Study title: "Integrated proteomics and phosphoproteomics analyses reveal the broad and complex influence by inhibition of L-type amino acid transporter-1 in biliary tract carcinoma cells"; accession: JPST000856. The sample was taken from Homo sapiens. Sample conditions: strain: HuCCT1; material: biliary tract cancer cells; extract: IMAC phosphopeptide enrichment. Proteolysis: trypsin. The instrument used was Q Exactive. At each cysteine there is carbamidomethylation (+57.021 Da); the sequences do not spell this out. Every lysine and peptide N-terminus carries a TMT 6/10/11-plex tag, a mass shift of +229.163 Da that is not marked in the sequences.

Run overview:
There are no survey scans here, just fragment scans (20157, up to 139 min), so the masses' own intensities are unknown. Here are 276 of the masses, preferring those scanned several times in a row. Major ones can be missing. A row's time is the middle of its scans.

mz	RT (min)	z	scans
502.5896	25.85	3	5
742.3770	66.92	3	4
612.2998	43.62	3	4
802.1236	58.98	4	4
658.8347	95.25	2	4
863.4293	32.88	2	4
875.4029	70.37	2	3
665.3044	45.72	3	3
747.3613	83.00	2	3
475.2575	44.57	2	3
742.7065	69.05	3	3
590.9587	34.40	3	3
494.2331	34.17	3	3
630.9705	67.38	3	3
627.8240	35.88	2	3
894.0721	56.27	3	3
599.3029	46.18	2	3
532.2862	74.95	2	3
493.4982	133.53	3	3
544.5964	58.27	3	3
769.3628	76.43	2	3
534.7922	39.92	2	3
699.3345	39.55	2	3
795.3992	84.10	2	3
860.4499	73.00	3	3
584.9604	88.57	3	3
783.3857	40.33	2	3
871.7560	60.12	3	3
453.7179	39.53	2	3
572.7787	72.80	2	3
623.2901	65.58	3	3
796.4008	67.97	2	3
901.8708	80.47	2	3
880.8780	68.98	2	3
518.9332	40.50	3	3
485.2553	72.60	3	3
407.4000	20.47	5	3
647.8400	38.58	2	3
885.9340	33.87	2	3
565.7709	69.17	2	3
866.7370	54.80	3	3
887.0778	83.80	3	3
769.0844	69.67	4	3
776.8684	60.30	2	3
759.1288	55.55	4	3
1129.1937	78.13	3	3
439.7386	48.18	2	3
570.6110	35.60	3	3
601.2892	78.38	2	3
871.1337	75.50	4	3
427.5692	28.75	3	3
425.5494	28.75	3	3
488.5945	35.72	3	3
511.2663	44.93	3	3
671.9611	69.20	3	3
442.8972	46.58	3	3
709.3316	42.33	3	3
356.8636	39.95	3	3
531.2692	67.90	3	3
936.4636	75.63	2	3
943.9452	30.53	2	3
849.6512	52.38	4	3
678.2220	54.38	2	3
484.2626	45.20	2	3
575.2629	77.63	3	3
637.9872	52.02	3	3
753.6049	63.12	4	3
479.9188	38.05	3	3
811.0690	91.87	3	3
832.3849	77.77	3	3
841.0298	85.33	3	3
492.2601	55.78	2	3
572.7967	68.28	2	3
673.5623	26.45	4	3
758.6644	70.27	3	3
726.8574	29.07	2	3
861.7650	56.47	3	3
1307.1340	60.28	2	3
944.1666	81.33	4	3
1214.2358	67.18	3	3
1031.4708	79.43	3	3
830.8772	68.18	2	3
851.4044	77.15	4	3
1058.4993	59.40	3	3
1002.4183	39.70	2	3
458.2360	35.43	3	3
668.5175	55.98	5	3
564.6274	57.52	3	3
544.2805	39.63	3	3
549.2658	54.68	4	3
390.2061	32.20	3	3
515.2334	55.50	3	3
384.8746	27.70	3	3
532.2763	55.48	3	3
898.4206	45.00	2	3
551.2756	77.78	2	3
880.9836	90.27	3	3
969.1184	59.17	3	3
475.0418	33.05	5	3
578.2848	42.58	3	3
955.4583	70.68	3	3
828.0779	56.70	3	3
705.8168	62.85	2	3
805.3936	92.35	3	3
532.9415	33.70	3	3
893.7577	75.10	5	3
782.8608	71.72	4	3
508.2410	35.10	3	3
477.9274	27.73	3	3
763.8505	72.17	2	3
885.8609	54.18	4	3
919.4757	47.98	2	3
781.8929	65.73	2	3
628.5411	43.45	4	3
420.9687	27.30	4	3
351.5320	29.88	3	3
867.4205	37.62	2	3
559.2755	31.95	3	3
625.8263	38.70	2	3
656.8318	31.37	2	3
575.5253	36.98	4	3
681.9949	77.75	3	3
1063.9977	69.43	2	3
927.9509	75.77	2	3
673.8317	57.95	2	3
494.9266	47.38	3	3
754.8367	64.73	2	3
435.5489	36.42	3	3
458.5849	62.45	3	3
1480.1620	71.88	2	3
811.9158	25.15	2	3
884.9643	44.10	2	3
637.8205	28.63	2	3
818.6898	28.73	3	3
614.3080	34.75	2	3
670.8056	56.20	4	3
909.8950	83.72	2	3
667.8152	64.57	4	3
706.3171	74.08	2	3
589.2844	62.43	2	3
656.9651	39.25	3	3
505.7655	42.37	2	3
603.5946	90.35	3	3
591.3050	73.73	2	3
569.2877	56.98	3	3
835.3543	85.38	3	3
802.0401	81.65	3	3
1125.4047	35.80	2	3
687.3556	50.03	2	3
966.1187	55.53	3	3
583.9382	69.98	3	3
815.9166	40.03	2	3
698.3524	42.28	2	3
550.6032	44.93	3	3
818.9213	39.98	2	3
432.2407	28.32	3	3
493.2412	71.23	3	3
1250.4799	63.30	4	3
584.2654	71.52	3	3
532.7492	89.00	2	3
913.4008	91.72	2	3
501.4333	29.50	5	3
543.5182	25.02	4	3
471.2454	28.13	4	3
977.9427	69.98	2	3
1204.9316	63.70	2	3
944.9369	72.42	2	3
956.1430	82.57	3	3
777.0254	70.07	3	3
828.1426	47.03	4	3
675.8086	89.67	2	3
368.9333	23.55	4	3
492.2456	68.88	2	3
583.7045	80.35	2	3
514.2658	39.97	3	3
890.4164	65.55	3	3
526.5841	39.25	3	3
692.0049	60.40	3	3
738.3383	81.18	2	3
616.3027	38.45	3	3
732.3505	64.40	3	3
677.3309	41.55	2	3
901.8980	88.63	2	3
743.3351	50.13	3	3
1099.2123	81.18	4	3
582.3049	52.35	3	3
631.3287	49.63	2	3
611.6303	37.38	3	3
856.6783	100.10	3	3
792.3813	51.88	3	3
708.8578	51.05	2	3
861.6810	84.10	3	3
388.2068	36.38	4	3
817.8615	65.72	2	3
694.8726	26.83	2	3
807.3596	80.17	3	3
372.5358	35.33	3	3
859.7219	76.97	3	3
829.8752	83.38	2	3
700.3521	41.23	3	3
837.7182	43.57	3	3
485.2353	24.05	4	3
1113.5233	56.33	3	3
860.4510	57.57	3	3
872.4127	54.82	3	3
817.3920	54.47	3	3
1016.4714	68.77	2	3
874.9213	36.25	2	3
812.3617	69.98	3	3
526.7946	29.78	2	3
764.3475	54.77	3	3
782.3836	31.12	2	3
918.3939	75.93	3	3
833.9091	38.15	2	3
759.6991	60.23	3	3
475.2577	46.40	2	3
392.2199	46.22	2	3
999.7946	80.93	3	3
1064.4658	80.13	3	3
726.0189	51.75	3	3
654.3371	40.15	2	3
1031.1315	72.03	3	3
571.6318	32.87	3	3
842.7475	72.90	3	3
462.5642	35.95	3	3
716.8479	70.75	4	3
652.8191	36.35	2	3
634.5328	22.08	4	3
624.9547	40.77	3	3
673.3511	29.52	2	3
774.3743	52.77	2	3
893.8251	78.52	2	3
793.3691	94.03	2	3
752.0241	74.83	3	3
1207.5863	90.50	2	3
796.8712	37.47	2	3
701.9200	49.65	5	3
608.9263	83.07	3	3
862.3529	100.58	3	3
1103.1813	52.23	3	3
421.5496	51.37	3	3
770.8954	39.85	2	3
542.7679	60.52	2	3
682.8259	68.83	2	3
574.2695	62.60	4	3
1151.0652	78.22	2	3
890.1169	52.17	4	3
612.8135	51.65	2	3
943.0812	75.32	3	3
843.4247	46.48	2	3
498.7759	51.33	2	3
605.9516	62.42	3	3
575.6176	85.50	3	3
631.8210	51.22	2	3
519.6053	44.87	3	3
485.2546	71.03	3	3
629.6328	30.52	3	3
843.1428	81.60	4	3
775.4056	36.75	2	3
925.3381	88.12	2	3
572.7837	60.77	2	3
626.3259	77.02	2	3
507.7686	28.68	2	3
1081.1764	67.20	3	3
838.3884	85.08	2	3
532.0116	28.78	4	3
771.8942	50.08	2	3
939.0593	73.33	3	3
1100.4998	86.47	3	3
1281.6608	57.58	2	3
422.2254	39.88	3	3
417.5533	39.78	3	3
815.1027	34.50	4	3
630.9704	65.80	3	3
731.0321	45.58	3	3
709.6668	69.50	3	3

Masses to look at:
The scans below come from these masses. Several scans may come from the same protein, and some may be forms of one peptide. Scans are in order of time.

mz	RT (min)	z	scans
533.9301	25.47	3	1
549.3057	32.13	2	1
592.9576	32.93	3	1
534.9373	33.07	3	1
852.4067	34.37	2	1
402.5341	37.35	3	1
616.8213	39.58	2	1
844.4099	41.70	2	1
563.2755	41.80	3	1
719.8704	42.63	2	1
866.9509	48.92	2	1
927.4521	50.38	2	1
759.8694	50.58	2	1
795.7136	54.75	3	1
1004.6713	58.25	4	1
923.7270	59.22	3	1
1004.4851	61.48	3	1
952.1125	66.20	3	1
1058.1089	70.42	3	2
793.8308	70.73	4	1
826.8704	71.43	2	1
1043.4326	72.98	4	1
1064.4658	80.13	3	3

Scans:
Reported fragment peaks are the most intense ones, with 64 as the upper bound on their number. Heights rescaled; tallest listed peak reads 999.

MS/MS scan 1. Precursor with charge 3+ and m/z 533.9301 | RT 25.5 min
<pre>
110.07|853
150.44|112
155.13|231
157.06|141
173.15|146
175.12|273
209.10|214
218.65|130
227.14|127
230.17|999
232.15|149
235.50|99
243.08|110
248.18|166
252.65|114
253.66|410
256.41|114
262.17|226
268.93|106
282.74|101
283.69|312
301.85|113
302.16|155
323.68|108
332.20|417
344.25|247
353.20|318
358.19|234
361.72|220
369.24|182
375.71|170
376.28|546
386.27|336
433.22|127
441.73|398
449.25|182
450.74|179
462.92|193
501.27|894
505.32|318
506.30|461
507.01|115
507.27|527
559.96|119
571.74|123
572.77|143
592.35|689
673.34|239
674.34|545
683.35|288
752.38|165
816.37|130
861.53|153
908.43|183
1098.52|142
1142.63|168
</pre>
Annotation:
* 376.28 = y(1) +K
* 505.32 = y(2) +E
* 592.35 = y(3) +S
* 752.38 = y(4) +C
* 386.27 = b(1) +R
* 262.17 = b(2) 2+ +H
* 908.43 = y(6)-H3PO4
* 506.30 = b(2)-NH3
* 253.66 = b(2)-NH3 2+
* 332.20 = b(4)-H3PO4 2+
* 375.71 = b(5)-H3PO4 2+
* 501.27 = parent-H3PO4 3+
* 110.07 = H immonium
* 230.17 = tag ion
Peptide call: RHAS[+79.9663]SCSEK 0.95 / RHASS[+79.9663]CSEK 0.05

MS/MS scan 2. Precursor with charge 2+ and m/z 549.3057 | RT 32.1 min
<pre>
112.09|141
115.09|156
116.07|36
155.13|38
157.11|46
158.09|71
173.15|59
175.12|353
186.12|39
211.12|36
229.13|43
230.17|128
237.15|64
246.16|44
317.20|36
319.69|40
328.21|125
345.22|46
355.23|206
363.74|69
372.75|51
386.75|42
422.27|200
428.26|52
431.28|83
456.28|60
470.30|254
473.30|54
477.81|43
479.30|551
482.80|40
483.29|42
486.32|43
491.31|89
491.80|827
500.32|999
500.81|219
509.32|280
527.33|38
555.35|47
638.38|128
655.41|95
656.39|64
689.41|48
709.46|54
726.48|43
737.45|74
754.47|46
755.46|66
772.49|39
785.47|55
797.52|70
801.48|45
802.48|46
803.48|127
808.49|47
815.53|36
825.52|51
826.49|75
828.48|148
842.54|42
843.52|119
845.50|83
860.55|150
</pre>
Annotation:
* 175.12 = y(1) +R
* 246.16 = y(2) +A
* 345.22 = y(3) +V
* 317.20 = b(1) +S
* 473.30 = b(2) +R
* 157.11 = y(1)-H2O
* 158.09 = y(1)-NH3
* 229.13 = y(2)-NH3
* 428.26 = y(4)-H3PO4
* 527.33 = y(5)-H3PO4
* 456.28 = b(2)-NH3
* 555.35 = b(3)-NH3
* 655.41 = b(4)-H3PO4
* 328.21 = b(4)-H3PO4 2+
* 754.47 = b(5)-H3PO4
* 500.32 = parent-H3PO4 2+
* 112.09 = R-NH3 immonium
* 230.17 = tag ion
Peptide call: SRVT[+79.9663]VAR 0.99

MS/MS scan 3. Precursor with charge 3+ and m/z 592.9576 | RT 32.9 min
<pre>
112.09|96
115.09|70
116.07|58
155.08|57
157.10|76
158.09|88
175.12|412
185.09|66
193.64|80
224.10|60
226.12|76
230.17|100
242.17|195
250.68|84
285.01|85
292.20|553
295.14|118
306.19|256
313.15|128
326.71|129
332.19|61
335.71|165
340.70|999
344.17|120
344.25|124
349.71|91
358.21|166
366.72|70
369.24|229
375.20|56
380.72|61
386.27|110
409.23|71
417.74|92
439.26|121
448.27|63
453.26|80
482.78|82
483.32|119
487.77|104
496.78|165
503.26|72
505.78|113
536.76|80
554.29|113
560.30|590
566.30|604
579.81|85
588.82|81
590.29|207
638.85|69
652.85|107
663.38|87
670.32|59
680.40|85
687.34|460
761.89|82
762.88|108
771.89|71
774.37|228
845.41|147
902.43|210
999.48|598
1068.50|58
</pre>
Annotation:
* 175.12 = y(1) +R
* 375.20 = y(3) +AE
* 503.26 = y(4) +Q
* 590.29 = y(5) +S
* 687.34 = y(6) +P
* 344.17 = y(6) 2+
* 774.37 = y(7) +S
* 845.41 = y(8) +A
* 902.43 = y(9) +G
* 999.48 = y(10) +P
* 386.27 = b(1) +R
* 193.64 = b(1) 2+
* 483.32 = b(2) +P
* 242.17 = b(2) 2+
* 306.19 = b(3) 2+ +Q
* 158.09 = y(1)-NH3
* 670.32 = y(6)-NH3
* 1068.50 = y(11)-H3PO4
* 680.40 = b(4)-H3PO4
* 340.70 = b(4)-H3PO4 2+
* 417.74 = b(6)-H3PO4 2+
* 453.26 = b(7)-H3PO4 2+
* 496.78 = b(8)-H3PO4 2+
* 536.76 = b(8)-H2O 2+
* 588.82 = b(10)-H3PO4 2+
* 652.85 = b(11)-H3PO4 2+
* 560.30 = parent-H3PO4 3+
* 155.08 = PG internal
* 157.10 = SP-CO internal
* 185.09 = SP internal
* 226.12 = PQ internal
* 295.14 = PSQ-H2O internal
* 313.15 = PSQ internal
* 112.09 = R-NH3 immonium
* 230.17 = tag ion
Peptide call: RPQS[+79.9663]PGASPSQAER 0.99

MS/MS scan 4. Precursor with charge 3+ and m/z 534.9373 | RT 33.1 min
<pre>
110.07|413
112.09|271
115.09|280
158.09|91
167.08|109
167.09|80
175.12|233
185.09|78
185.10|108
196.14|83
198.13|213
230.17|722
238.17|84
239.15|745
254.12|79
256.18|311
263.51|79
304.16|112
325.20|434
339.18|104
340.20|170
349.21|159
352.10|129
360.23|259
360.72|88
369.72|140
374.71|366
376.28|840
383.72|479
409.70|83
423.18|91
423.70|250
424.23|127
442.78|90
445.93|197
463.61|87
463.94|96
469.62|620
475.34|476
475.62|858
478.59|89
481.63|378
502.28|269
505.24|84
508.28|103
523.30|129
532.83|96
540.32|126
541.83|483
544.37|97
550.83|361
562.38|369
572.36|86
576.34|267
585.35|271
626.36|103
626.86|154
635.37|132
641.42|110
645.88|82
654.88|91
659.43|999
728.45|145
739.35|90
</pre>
Annotation: no ion series assigned
Peptide call: no peptide assigned

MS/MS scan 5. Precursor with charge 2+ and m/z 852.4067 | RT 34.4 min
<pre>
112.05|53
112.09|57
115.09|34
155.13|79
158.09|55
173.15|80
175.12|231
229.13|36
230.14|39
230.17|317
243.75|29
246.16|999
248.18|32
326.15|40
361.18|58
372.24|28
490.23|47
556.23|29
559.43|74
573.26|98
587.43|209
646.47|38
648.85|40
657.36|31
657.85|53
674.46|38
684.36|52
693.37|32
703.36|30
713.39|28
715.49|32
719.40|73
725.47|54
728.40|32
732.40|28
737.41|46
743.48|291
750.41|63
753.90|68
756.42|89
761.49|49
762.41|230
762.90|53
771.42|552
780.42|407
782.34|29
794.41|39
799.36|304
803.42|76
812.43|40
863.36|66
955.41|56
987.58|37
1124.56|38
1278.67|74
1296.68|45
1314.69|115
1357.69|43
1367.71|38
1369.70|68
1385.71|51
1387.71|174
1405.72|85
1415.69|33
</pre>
Annotation:
* 175.12 = y(1) +R
* 246.16 = y(2) +A
* 361.18 = y(3) +D
* 490.23 = y(4) +E
* 863.36 = y(7) +PEM[+15.9949]
* 587.43 = b(1) +K
* 674.46 = b(2) +S
* 158.09 = y(1)-NH3
* 229.13 = y(2)-NH3
* 573.26 = y(5)-CH4SO
* 799.36 = y(7)-CH4SO
* 743.48 = b(3)-H3PO4
* 559.43 = a(1)
* 646.47 = a(2)
* 803.42 = parent-H3PO4 2+
* 112.09 = R-NH3 immonium
* 230.17 = tag ion
Peptide call: KSS[+79.9663]PEM[+15.9949]EDAR 0.98

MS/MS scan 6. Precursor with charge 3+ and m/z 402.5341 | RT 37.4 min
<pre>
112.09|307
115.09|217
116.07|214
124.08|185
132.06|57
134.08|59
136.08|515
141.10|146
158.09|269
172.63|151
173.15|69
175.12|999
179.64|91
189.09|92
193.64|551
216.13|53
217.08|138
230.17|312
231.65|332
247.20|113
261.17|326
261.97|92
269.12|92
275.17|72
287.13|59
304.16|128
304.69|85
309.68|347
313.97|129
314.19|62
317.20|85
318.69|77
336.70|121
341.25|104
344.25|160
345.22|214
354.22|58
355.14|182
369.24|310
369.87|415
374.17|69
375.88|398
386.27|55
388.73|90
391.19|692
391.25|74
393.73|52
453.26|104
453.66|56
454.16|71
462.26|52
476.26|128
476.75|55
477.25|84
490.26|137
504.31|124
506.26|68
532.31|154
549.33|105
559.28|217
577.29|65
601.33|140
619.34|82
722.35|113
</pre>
Annotation:
* 175.12 = y(1) +R
* 304.16 = y(2) +E
* 391.19 = y(3) +S
* 490.26 = y(4) +V
* 386.27 = b(1) +R
* 193.64 = b(1) 2+
* 549.33 = b(2) +Y
* 275.17 = b(2) 2+
* 158.09 = y(1)-NH3
* 287.13 = y(2)-NH3
* 374.17 = y(3)-NH3
* 559.28 = y(5)-H3PO4
* 722.35 = y(6)-H3PO4
* 532.31 = b(2)-NH3
* 309.68 = b(3)-H3PO4 2+
* 369.87 = parent-H3PO4 3+
* 189.09 = SE-CO internal
* 217.08 = SE internal
* 112.09 = R-NH3 immonium
* 136.08 = Y immonium
* 230.17 = tag ion
Peptide call: RYS[+79.9663]VSER 0.98

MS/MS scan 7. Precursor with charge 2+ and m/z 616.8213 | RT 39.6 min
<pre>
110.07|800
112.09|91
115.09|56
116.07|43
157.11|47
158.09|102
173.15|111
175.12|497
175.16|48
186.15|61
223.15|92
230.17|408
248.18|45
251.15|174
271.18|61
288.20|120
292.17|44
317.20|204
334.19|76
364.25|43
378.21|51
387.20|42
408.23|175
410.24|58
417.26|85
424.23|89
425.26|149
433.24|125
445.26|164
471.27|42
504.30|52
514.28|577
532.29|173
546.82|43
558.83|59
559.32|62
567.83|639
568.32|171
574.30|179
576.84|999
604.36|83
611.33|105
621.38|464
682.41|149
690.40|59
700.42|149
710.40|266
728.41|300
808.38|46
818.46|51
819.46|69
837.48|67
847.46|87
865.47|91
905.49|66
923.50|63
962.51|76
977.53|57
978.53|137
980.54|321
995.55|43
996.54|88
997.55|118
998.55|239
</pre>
Annotation:
* 175.12 = y(1) +R
* 288.20 = y(2) +L
* 425.26 = y(3) +H
* 621.38 = y(5) +PV
* 317.20 = b(1) +S
* 445.26 = b(2) +Q
* 808.38 = b(5) +S[+79.9663]PV
* 157.11 = y(1)-H2O
* 158.09 = y(1)-NH3
* 271.18 = y(2)-NH3
* 408.23 = y(3)-NH3
* 604.36 = y(5)-NH3
* 690.40 = y(6)-H3PO4
* 818.46 = y(7)-H3PO4
* 514.28 = b(3)-H3PO4
* 611.33 = b(4)-H3PO4
* 710.40 = b(5)-H3PO4
* 847.46 = b(6)-H3PO4
* 424.23 = b(6)-H3PO4 2+
* 417.26 = a(2)
* 567.83 = parent-H3PO4 2+
* 223.15 = HL-CO internal
* 251.15 = HL internal
* 334.19 = PVH internal
* 110.07 = H immonium
* 112.09 = R-NH3 immonium
* 230.17 = tag ion
Peptide call: SQS[+79.9663]PVHLR 0.99

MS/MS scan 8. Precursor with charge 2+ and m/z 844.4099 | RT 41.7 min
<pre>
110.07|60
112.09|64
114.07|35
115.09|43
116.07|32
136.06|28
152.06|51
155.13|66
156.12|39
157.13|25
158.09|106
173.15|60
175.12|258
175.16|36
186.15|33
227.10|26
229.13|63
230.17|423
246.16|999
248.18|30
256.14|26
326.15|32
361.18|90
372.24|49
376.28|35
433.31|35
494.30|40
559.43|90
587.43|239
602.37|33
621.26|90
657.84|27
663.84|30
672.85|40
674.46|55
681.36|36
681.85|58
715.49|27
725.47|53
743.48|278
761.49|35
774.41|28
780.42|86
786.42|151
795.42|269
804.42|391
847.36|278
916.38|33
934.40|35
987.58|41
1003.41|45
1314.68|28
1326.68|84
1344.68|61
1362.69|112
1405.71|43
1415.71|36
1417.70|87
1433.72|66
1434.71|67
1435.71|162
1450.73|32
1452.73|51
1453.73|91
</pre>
Compared with scan 5, the neutral mass is about 15.99 Da lighter. Recurring here: scan 5's b(1), b(2), y(1), y(2) and y(3). Shifted by that mass: that scan's y(7) to 847.36.
Annotation:
* 175.12 = y(1) +R
* 246.16 = y(2) +A
* 361.18 = y(3) +D
* 621.26 = y(5) +ME
* 847.36 = y(7) +PE
* 587.43 = b(1) +K
* 674.46 = b(2) +S
* 158.09 = y(1)-NH3
* 229.13 = y(2)-NH3
* 916.38 = y(8)-H3PO4
* 1003.41 = y(9)-H3PO4
* 743.48 = b(3)-H3PO4
* 1344.68 = b(8)-H3PO4
* 672.85 = b(8)-H3PO4 2+
* 1415.71 = b(9)-H3PO4
* 559.43 = a(1)
* 795.42 = parent-H3PO4 2+
* 227.10 = PE internal
* 112.09 = R-NH3 immonium
* 230.17 = tag ion
Peptide call: KSS[+79.9663]PEMEDAR 0.98

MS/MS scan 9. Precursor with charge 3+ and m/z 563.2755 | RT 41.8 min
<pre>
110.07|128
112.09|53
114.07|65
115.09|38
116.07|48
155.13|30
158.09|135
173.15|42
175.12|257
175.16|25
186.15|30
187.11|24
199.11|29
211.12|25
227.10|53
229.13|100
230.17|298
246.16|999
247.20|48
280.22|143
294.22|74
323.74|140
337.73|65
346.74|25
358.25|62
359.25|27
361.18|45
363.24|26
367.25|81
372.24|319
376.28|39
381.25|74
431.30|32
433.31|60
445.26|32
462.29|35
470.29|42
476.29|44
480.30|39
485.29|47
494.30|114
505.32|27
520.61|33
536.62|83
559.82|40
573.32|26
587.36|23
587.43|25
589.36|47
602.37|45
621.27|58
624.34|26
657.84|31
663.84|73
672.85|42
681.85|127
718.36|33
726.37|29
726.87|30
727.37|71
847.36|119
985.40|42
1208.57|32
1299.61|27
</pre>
Same neutral mass as scan 8, in a different charge state and at about the same time. The peaks in common include scan 8's b(1), y(1), y(2), y(3), y(5) and y(7).
Annotation:
* 175.12 = y(1) +R
* 246.16 = y(2) +A
* 361.18 = y(3) +D
* 621.27 = y(5) +ME
* 847.36 = y(7) +PE
* 587.43 = b(1) +K
* 294.22 = b(1) 2+
* 337.73 = b(2) 2+ +S
* 158.09 = y(1)-NH3
* 229.13 = y(2)-NH3
* 372.24 = b(3)-H3PO4 2+
* 485.29 = b(5)-H3PO4 2+
* 672.85 = b(8)-H3PO4 2+
* 199.11 = PE-CO internal
* 227.10 = PE internal
* 112.09 = R-NH3 immonium
* 230.17 = tag ion
Peptide call: KSS[+79.9663]PEMEDAR 0.98

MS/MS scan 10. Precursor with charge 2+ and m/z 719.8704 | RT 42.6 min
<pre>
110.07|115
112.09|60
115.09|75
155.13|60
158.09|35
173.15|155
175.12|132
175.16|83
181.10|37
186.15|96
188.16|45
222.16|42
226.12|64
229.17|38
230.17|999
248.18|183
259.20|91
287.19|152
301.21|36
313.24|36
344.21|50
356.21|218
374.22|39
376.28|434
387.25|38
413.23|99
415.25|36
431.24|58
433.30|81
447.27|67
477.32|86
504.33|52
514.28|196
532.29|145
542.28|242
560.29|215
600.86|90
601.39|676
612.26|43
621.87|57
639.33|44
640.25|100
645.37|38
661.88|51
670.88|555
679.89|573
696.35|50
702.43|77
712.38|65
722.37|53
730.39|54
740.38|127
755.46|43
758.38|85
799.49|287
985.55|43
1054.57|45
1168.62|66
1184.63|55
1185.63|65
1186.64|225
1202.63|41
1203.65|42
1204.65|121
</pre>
Annotation:
* 376.28 = y(1) +K
* 504.33 = y(2) +Q
* 601.39 = y(3) +P
* 702.43 = y(4) +T
* 799.49 = y(5) +P
* 985.55 = y(7) +GE
* 287.19 = b(1) +G
* 640.25 = b(4) +S[+79.9663]GE
* 1054.57 = y(8)-H3PO4
* 356.21 = b(2)-H3PO4
* 413.23 = b(3)-H3PO4
* 542.28 = b(4)-H3PO4
* 639.33 = b(5)-H3PO4
* 740.38 = b(6)-H3PO4
* 259.20 = a(1)
* 612.26 = a(4)
* 670.88 = parent-H3PO4 2+
* 230.17 = tag ion
Peptide call: GS[+79.9663]GEPTPQK 0.99

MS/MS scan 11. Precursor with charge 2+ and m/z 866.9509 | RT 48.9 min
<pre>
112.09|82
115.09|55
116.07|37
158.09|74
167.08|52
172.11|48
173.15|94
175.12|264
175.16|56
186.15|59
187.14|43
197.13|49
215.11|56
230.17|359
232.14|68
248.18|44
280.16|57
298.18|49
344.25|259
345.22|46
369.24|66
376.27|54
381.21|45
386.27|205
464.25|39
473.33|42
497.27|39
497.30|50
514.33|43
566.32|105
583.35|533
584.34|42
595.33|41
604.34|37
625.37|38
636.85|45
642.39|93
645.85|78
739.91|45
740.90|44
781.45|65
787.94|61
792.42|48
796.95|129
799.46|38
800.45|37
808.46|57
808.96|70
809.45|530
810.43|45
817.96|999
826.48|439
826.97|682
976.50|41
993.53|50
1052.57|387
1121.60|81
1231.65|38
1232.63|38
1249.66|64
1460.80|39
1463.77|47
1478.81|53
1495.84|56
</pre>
Annotation:
* 175.12 = y(1) +R
* 232.14 = y(2) +G
* 345.22 = y(3) +L
* 642.39 = y(6) +PVT
* 826.48 = y(8) +PS
* 1052.57 = y(10) +PE
* 386.27 = b(1) +R
* 514.33 = b(2) +Q
* 158.09 = y(1)-NH3
* 215.11 = y(2)-NH3
* 625.37 = y(6)-NH3
* 808.46 = y(8)-H2O
* 1121.60 = y(11)-H3PO4
* 1249.66 = y(12)-H3PO4
* 497.30 = b(2)-NH3
* 583.35 = b(3)-H3PO4
* 809.45 = b(5)-H3PO4
* 993.53 = b(7)-H3PO4
* 497.27 = b(7)-H3PO4 2+
* 595.33 = b(9)-H3PO4 2+
* 645.85 = b(10)-H3PO4 2+
* 1460.80 = b(12)-H3PO4
* 817.96 = parent-H3PO4 2+
* 197.13 = PV internal
* 280.16 = PVT-H2O internal
* 298.18 = PVT internal
* 381.21 = PSPV internal
* 112.09 = R-NH3 immonium
* 230.17 = tag ion
Peptide call: RQS[+79.9663]PEPSPVTLGR 0.99

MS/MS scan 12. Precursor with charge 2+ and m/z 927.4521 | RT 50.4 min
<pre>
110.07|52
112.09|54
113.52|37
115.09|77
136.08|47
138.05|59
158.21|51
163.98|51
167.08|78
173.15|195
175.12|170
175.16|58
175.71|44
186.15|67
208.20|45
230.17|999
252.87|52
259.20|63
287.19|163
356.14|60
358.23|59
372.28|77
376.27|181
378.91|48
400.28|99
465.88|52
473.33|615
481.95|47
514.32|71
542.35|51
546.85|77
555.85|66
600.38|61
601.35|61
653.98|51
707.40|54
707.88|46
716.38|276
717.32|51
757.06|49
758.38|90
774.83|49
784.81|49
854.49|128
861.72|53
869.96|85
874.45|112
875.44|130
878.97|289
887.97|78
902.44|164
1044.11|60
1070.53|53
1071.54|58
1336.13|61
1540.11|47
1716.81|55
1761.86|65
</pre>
Annotation:
* 376.27 = y(1) +K
* 473.33 = y(2) +P
* 287.19 = b(1) +G
* 400.28 = b(2) +L
* 514.32 = b(4) +GG
* 601.35 = b(5) +S
* 716.38 = b(6) +D
* 902.44 = b(8) +GE
* 1070.53 = b(10) +PA
* 542.35 = y(3)-H3PO4
* 854.49 = y(7)-H3PO4
* 259.20 = a(1)
* 372.28 = a(2)
* 874.45 = a(8)
* 230.17 = tag ion
* 1071.54 = b(10) M+1
Peptide call: GLGGSDGEPASGS[+79.9663]PK 0.95

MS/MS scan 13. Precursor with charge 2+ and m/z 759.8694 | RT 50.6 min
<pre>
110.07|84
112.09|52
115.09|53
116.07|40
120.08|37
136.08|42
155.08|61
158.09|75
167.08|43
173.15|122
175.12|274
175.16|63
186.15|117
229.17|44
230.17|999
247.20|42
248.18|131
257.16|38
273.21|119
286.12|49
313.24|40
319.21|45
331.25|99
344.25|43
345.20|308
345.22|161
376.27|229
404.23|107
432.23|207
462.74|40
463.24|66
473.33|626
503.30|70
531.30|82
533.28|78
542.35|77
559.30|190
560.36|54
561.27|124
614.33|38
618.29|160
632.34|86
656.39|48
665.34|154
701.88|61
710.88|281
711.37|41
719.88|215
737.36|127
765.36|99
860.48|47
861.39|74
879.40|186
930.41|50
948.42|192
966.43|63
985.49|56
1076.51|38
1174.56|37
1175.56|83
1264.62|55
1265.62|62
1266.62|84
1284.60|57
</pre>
Annotation:
* 376.27 = y(1) +K
* 473.33 = y(2) +P
* 345.20 = b(1) +D
* 432.23 = b(2) +S
* 561.27 = b(3) +E
* 618.29 = b(4) +G
* 765.36 = b(5) +F
* 879.40 = b(6) +N
* 542.35 = y(3)-H3PO4
* 656.39 = y(4)-H3PO4
* 860.48 = y(6)-H3PO4
* 861.39 = b(6)-H2O
* 948.42 = b(7)-H3PO4
* 404.23 = a(2)
* 533.28 = a(3)
* 737.36 = a(5)
* 710.88 = parent-H3PO4 2+
* 120.08 = F immonium
* 230.17 = tag ion
Peptide call: DSEGFNS[+79.9663]PK 0.99

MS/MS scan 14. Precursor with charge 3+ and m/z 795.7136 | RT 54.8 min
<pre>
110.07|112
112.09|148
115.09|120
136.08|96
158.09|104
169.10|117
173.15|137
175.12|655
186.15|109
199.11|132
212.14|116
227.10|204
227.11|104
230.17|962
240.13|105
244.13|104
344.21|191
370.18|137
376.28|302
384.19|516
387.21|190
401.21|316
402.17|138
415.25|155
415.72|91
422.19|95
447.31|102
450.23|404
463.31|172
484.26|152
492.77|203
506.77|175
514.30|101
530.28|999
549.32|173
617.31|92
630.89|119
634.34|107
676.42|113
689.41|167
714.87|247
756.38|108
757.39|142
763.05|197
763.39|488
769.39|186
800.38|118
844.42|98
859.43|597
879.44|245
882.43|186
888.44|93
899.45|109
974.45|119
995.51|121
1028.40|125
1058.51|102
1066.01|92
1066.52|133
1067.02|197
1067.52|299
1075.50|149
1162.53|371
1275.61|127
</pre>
Annotation:
* 175.12 = y(1) +R
* 401.21 = y(3) +PE
* 514.30 = y(4) +L
* 859.43 = y(8)
* 974.45 = y(9) +D
* 1075.50 = y(10) +T
* 1162.53 = y(11) +S
* 1275.61 = y(12) +I
* 344.21 = b(1) +N
* 415.25 = b(2) +A
* 530.28 = b(3) +D
* 617.31 = b(4) +S
* 387.21 = b(5) 2+ +R
* 415.72 = b(6) 2+ +G
* 158.09 = y(1)-NH3
* 384.19 = y(3)-NH3
* 879.44 = y(17)-H3PO4 2+
* 756.38 = b(5)-NH3
* 899.45 = b(7)-H3PO4
* 450.23 = b(7)-H3PO4 2+
* 506.77 = b(8)-H3PO4 2+
* 714.87 = b(12)-H3PO4 2+
* 763.05 = parent-H3PO4 3+
* 199.11 = PE-CO internal
* 227.10 = PE internal
* 112.09 = R-NH3 immonium
* 230.17 = tag ion
* 763.39 = parent-H3PO4 3+ M+1
Peptide call: NADSRGS[+79.9663]LISTDSGNSLPER 0.99

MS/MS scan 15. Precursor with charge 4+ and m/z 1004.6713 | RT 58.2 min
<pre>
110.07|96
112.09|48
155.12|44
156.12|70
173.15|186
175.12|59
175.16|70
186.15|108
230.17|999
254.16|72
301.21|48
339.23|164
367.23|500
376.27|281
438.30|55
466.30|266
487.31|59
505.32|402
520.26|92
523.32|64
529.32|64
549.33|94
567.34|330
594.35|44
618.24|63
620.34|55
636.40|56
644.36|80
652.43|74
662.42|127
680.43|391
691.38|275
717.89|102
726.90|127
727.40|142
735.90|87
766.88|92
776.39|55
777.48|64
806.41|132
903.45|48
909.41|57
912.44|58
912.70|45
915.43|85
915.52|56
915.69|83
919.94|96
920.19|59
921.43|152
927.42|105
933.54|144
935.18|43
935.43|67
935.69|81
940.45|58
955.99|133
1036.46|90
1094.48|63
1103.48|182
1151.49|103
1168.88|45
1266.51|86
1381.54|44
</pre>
Annotation:
* 376.27 = y(1) +K
* 505.32 = y(2) +E
* 620.34 = y(3) +D
* 691.38 = y(4) +A
* 806.41 = y(5) +D
* 921.43 = y(6) +D
* 1036.46 = y(7) +D
* 1151.49 = y(8) +D
* 1266.51 = y(9) +D
* 1381.54 = y(10) +D
* 927.42 = y(12) 2+ +KD
* 367.23 = b(1) +H
* 466.30 = b(2) +V
* 567.34 = b(3) +T
* 680.43 = b(4) +L
* 777.48 = b(5) +P
* 487.31 = y(2)-H2O
* 549.33 = b(3)-H2O
* 662.42 = b(4)-H2O
* 933.54 = b(7)-H3PO4
* 339.23 = a(1)
* 438.30 = a(2)
* 652.43 = a(4)
* 254.16 = PR internal
* 110.07 = H immonium
* 112.09 = R-NH3 immonium
* 230.17 = tag ion
Peptide call: HVTLPSS[+79.9663]PRS[+79.9663]NT[+79.9663]PM[+15.9949]GDKDDDDDDDADEK 0.70 / HVTLPS[+79.9663]SPRS[+79.9663]NT[+79.9663]PM[+15.9949]GDKDDDDDDDADEK 0.10 / HVTLPS[+79.9663]S[+79.9663]PRSNT[+79.9663]PM[+15.9949]GDKDDDDDDDADEK 0.05 / none of these 0.15

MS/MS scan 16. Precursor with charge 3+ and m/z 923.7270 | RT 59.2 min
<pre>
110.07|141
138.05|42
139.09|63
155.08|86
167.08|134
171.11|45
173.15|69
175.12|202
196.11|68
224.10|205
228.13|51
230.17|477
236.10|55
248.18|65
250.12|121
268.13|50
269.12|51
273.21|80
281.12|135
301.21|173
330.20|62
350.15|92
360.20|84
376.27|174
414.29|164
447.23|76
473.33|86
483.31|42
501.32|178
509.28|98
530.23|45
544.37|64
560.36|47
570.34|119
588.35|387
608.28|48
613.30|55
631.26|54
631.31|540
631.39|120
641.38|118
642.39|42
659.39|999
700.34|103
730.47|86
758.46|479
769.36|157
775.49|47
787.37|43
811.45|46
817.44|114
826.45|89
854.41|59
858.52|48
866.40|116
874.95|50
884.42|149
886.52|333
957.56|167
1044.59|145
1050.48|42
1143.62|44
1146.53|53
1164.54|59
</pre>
Annotation:
* 175.12 = y(1) +R
* 360.20 = y(3) +GQ
* 447.23 = y(4) +S
* 631.31 = y(6) +PS
* 301.21 = b(1) +A
* 414.29 = b(2) +L
* 501.32 = b(3) +S
* 588.35 = b(4) +S
* 659.39 = b(5) +A
* 758.46 = b(6) +V
* 886.52 = b(7) +Q
* 957.56 = b(8) +A
* 1044.59 = b(9) +S
* 613.30 = y(6)-H2O
* 700.34 = y(7)-H3PO4
* 787.37 = y(8)-H3PO4
* 884.42 = y(9)-H3PO4
* 483.31 = b(3)-H2O
* 570.34 = b(4)-H2O
* 641.38 = b(5)-H2O
* 273.21 = a(1)
* 473.33 = a(3)
* 560.36 = a(4)
* 631.39 = a(5)
* 730.47 = a(6)
* 858.52 = a(7)
* 155.08 = PG internal
* 171.11 = AV internal
* 228.13 = VQ internal
* 230.17 = tag ion
Peptide call: ALSSAVQASPTS[+79.9663]PGGS[+79.9663]PSS[+79.9663]PSSGQR 0.65 / ALSSAVQASPT[+79.9663]SPGGS[+79.9663]PSS[+79.9663]PSSGQR 0.15 / ALSSAVQASPT[+79.9663]S[+79.9663]PGGSPSS[+79.9663]PSSGQR 0.10 / none of these 0.10

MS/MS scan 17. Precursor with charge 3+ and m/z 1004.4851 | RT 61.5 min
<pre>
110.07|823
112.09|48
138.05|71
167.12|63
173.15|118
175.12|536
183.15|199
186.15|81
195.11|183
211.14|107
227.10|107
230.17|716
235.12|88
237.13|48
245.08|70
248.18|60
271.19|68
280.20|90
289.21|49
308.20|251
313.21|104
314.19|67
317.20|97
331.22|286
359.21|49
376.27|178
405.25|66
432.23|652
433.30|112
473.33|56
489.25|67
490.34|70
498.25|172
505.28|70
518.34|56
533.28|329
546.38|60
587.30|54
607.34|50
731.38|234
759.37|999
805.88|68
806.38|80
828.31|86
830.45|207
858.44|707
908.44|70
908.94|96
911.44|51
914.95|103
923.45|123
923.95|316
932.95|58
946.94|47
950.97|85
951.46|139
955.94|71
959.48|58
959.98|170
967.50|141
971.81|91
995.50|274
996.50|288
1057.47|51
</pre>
Annotation:
* 175.12 = y(1) +R
* 331.22 = y(2) +R
* 317.20 = b(1) +S
* 432.23 = b(2) +D
* 533.28 = b(3) +T
* 759.37 = b(5) +PE
* 858.44 = b(6) +V
* 995.50 = b(7) +H
* 498.25 = b(7) 2+
* 313.21 = y(2)-H2O
* 314.19 = y(2)-NH3
* 805.88 = y(14)-H3PO4 2+
* 959.48 = y(17)-H3PO4 2+
* 489.25 = b(7)-H2O 2+
* 289.21 = a(1)
* 505.28 = a(3)
* 731.38 = a(5)
* 830.45 = a(6)
* 967.50 = a(7)
* 167.12 = PP-CO internal
* 183.15 = PL-CO internal
* 195.11 = PP internal
* 211.14 = PL internal
* 227.10 = PE internal
* 235.12 = HP internal
* 237.13 = VH internal
* 308.20 = PPL internal
* 405.25 = PPLP internal
* 518.34 = PPLPI internal
* 110.07 = H immonium
* 112.09 = R-NH3 immonium
* 230.17 = tag ion
* 806.38 = y(14)-H3PO4 2+ M+1
* 959.98 = y(17)-H3PO4 2+ M+1
* 996.50 = b(7) M+1
Peptide call: SDTPEVHPPLPISQS[+79.9663]PENESNDRR as its M+1 isotope 0.40 / SDTPEVHPPLPISQSPENES[+79.9663]NDRR as its M+1 isotope 0.30 / SDTPEVHPPLPIS[+79.9663]QSPENESNDRR as its M+1 isotope 0.15

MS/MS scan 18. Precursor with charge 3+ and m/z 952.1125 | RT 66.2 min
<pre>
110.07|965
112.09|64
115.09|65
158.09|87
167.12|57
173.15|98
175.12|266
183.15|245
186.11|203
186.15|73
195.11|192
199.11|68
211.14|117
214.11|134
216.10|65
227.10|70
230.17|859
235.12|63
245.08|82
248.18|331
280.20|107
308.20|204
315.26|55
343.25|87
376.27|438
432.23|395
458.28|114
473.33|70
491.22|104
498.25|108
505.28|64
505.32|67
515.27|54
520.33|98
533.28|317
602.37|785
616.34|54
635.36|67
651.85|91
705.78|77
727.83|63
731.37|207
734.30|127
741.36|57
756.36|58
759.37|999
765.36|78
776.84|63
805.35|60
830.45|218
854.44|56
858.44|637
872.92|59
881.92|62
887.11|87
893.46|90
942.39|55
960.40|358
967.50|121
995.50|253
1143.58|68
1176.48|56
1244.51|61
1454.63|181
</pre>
Annotation:
* 175.12 = y(1) +R
* 491.22 = y(4) +SND
* 734.30 = y(6) +NE
* 960.40 = y(8) +PE
* 432.23 = b(2) +SD
* 533.28 = b(3) +T
* 759.37 = b(5) +PE
* 858.44 = b(6) +V
* 995.50 = b(7) +H
* 498.25 = b(7) 2+
* 651.85 = b(10) 2+ +PPL
* 158.09 = y(1)-NH3
* 942.39 = y(8)-H2O
* 1244.51 = y(11)-H3PO4
* 727.83 = y(13)-H3PO4 2+
* 515.27 = b(3)-H2O
* 741.36 = b(5)-H2O
* 505.28 = a(3)
* 731.37 = a(5)
* 830.45 = a(6)
* 967.50 = a(7)
* 167.12 = PP-CO internal
* 183.15 = PL-CO internal
* 195.11 = PP internal
* 199.11 = TP internal
* 211.14 = PL internal
* 216.10 = SQ internal
* 227.10 = PE internal
* 235.12 = HP internal
* 308.20 = PPL internal
* 110.07 = H immonium
* 112.09 = R-NH3 immonium
* 230.17 = tag ion
Peptide call: SDTPEVHPPLPISQS[+79.9663]PENESNDR 0.95

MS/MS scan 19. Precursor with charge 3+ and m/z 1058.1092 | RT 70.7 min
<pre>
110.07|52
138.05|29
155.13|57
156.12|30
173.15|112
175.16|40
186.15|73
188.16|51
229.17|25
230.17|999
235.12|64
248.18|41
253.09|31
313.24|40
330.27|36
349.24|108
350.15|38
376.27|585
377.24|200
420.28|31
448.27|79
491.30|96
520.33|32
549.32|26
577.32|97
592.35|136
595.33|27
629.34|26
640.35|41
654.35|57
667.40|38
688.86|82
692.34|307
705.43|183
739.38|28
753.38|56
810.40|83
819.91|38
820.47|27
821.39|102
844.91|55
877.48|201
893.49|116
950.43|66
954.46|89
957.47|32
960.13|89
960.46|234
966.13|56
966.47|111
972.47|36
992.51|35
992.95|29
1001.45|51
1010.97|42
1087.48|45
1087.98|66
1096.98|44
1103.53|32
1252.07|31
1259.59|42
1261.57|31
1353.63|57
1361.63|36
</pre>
Annotation:
* 376.27 = y(1) +K
* 491.30 = y(2) +D
* 592.35 = y(3) +T
* 705.43 = y(4) +I
* 820.47 = y(5) +D
* 877.48 = y(6) +G
* 992.51 = y(7) +D
* 377.24 = b(1) +F
* 448.27 = b(2) +A
* 577.32 = b(3) +E
* 692.34 = b(4) +D
* 821.39 = b(5) +E
* 950.43 = b(6) +E
* 654.35 = b(7) 2+ +K
* 1103.53 = y(8)-H2O
* 688.86 = b(8)-H3PO4 2+
* 753.38 = b(9)-H3PO4 2+
* 810.40 = b(10)-H3PO4 2+
* 349.24 = a(1)
* 420.28 = a(2)
* 549.32 = a(3)
* 230.17 = tag ion
Peptide call: FAEDEEKS[+79.9663]ENS[+79.9663]S[+79.9663]EDGDITDK 0.99

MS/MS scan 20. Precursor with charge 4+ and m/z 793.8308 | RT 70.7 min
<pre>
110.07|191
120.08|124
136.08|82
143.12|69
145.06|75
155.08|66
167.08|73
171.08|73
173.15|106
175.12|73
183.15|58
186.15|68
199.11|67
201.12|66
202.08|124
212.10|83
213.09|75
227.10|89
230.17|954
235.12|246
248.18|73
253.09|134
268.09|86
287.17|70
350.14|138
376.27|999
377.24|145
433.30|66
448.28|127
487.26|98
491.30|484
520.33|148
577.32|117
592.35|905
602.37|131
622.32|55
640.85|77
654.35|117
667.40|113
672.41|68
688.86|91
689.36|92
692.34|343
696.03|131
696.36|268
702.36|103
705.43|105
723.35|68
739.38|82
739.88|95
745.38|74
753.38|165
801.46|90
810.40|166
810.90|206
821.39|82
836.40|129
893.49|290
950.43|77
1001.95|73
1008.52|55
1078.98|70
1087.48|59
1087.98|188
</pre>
Same neutral mass as scan 19, at another charge and at about the same time. Recurring here: that scan's b(4), b(5), b(6), b(7) 2+, y(1), y(2), y(3) and y(4).
Annotation:
* 376.27 = y(1) +K
* 491.30 = y(2) +D
* 592.35 = y(3) +T
* 705.43 = y(4) +I
* 377.24 = b(1) +F
* 448.28 = b(2) +A
* 577.32 = b(3) +E
* 692.34 = b(4) +D
* 821.39 = b(5) +E
* 950.43 = b(6) +E
* 654.35 = b(7) 2+ +K
* 688.86 = b(8)-H3PO4 2+
* 753.38 = b(9)-H3PO4 2+
* 810.40 = b(10)-H3PO4 2+
* 120.08 = F immonium
* 230.17 = tag ion
* 689.36 = b(8)-H3PO4 2+ M+1
* 810.90 = b(10)-H3PO4 2+ M+1
Peptide call: FAEDEEKS[+79.9663]ENS[+79.9663]S[+79.9663]EDGDITDK 0.98

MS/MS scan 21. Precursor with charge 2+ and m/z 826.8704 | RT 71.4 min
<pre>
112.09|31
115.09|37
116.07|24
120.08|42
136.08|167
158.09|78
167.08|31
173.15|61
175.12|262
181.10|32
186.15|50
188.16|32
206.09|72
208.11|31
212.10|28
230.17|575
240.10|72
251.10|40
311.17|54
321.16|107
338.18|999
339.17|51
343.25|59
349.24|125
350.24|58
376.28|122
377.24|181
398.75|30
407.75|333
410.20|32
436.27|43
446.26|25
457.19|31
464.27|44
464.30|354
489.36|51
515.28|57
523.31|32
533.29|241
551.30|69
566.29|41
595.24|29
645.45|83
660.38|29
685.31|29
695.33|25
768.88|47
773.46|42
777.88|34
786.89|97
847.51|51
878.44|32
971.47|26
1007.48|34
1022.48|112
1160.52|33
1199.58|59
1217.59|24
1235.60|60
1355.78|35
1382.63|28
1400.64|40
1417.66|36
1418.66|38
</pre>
Annotation:
* 175.12 = y(1) +R
* 338.18 = y(2) +Y
* 566.29 = y(4) +LD
* 695.33 = y(5) +E
* 1022.48 = y(8) +PTE
* 595.24 = y(9) 2+ +S[+79.9663]
* 377.24 = b(1) +F
* 464.27 = b(2) +S
* 158.09 = y(1)-NH3
* 321.16 = y(2)-NH3
* 339.17 = y(5)-H2O 2+
* 446.26 = b(2)-H2O
* 533.29 = b(3)-H3PO4
* 1217.59 = b(9)-H3PO4
* 349.24 = a(1)
* 436.27 = a(2)
* 777.88 = parent-H3PO4 2+
* 457.19 = PTEE internal
* 685.31 = PTEELD internal
* 112.09 = R-NH3 immonium
* 120.08 = F immonium
* 136.08 = Y immonium
* 230.17 = tag ion
Peptide call: FSS[+79.9663]PTEELDYR 0.95

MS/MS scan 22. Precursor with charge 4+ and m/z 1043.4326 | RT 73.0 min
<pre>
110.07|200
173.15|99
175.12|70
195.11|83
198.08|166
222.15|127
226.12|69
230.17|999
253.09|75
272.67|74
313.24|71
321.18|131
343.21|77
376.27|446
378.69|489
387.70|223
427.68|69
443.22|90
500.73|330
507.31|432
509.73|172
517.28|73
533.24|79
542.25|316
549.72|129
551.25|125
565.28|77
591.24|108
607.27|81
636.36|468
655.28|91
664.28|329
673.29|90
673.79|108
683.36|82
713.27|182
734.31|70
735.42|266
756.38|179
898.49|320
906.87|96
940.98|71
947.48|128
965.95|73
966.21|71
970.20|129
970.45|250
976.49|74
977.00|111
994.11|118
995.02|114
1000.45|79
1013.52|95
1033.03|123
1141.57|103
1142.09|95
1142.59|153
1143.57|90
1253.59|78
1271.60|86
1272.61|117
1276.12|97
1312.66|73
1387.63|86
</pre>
Annotation:
* 376.27 = y(1) +K
* 507.31 = y(2) +M
* 636.36 = y(3) +E
* 735.42 = y(4) +V
* 898.49 = y(5) +Y
* 1013.52 = y(6) +D
* 1271.60 = y(8) +EE
* 940.98 = y(11) 2+ +KHD
* 976.49 = y(12) 2+ +A
* 1033.03 = y(13) 2+ +L
* 222.15 = b(2) 2+ +GR
* 427.68 = b(5) 2+ +ES[+79.9663]D
* 549.72 = b(7) 2+ +ED
* 1253.59 = y(8)-H2O
* 321.18 = b(4)-H3PO4 2+
* 756.38 = b(5)-H3PO4
* 378.69 = b(5)-H3PO4 2+
* 443.22 = b(6)-H3PO4 2+
* 1000.45 = b(7)-H3PO4
* 500.73 = b(7)-H3PO4 2+
* 551.25 = b(8)-H3PO4 2+
* 591.24 = b(8)-H2O 2+
* 673.29 = b(10)-H3PO4 2+
* 713.27 = b(10)-H2O 2+
* 253.09 = HD internal
* 110.07 = H immonium
* 230.17 = tag ion
* 673.79 = b(10)-H3PO4 2+ M+1
* 977.00 = y(12) 2+ M+1
* 1272.61 = y(8) M+1
Peptide call: GRES[+79.9663]DEDTEDAS[+79.9663]ET[+79.9663]DLAKHDEEDYVEMK 0.40 / GRES[+79.9663]DEDT[+79.9663]EDAS[+79.9663]ETDLAKHDEEDYVEMK 0.35 / GRES[+79.9663]DEDT[+79.9663]EDASET[+79.9663]DLAKHDEEDYVEMK 0.25

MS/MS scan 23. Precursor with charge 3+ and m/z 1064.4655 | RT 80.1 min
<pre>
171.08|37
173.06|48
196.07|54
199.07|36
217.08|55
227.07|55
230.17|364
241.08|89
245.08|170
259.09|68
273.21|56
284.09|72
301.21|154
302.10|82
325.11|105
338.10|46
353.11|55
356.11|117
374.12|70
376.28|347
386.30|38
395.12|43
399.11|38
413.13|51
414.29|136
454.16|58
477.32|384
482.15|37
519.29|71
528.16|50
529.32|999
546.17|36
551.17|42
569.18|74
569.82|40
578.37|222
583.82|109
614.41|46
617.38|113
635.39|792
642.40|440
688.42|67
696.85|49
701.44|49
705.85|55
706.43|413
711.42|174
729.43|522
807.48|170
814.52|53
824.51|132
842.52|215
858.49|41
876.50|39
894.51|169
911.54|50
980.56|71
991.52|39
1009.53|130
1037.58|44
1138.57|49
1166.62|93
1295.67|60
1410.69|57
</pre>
Annotation: no ion series assigned
Peptide call: unassigned

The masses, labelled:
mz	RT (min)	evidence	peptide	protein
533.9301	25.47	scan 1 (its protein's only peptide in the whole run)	RHAS[+79.9663]SCSEK (site uncertain)	AFAP1L1 (rests on one peptide)
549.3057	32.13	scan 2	SRVT[+79.9663]VAR	RTKN
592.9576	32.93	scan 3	RPQS[+79.9663]PGASPSQAER	SPEN
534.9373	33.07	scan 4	unknown	-
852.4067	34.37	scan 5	KSS[+79.9663]PEM[+15.9949]EDAR	SPEN
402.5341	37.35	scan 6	RYS[+79.9663]VSER	KMT2A (or a close relative)
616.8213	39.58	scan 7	SQS[+79.9663]PVHLR	SPEN
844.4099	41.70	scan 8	KSS[+79.9663]PEMEDAR	SPEN
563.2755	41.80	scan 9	KSS[+79.9663]PEMEDAR	SPEN
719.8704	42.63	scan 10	GS[+79.9663]GEPTPQK	PCNX3
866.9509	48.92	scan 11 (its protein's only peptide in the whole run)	RQS[+79.9663]PEPSPVTLGR	BAZ1A (rests on one peptide)
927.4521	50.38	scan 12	GLGGSDGEPASGS[+79.9663]PK	PCNX3
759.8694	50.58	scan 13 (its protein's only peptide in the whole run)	DSEGFNS[+79.9663]PK	CCP110 (rests on one peptide)
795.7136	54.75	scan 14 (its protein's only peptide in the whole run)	NADSRGS[+79.9663]LISTDSGNSLPER	DOCK9 (rests on one peptide)
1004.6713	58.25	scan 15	HVTLPSS[+79.9663]PRS[+79.9663]NT[+79.9663]PM[+15.9949]GDKDDDDDDDADEK (site uncertain)	UBR4
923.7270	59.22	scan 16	ALSSAVQASPTS[+79.9663]PGGS[+79.9663]PSS[+79.9663]PSSGQR (site uncertain)	KMT2A
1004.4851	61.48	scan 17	SDTPEVHPPLPISQS[+79.9663]PENESNDRR as its M+1 isotope (site uncertain)	KMT2A
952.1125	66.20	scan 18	SDTPEVHPPLPISQS[+79.9663]PENESNDR	KMT2A
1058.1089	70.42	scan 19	FAEDEEKS[+79.9663]ENS[+79.9663]S[+79.9663]EDGDITDK	NOM1
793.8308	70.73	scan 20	FAEDEEKS[+79.9663]ENS[+79.9663]S[+79.9663]EDGDITDK	NOM1
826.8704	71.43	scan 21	FSS[+79.9663]PTEELDYR	TACC2
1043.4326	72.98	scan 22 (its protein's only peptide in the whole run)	GRES[+79.9663]DEDTEDAS[+79.9663]ET[+79.9663]DLAKHDEEDYVEMK (site uncertain)	SUDS3 (rests on one peptide)
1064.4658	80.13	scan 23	unknown	-

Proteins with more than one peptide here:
- Scans 3, 5, 7, 8 and 9: 3 peptides of Msx2-interacting protein (SPEN, Q96T58). These scans cover residues 725-746 and 1004-1013 of its 3664 residues.
- Scans 6, 16, 17 and 18: 4 peptides of Histone-lysine N-methyltransferase 2A (KMT2A, Q03164). These scans cover residues 504-527, 530-536 and 3500-3524 of its 3969 residues. 1 of the peptides could also come from a close relative.
- Scans 10 and 12: 2 peptides of Pecanex-like protein 3 (PCNX3, Q9H6A9). These scans cover residues 286-294 and 1943-1957 of its 2034 residues.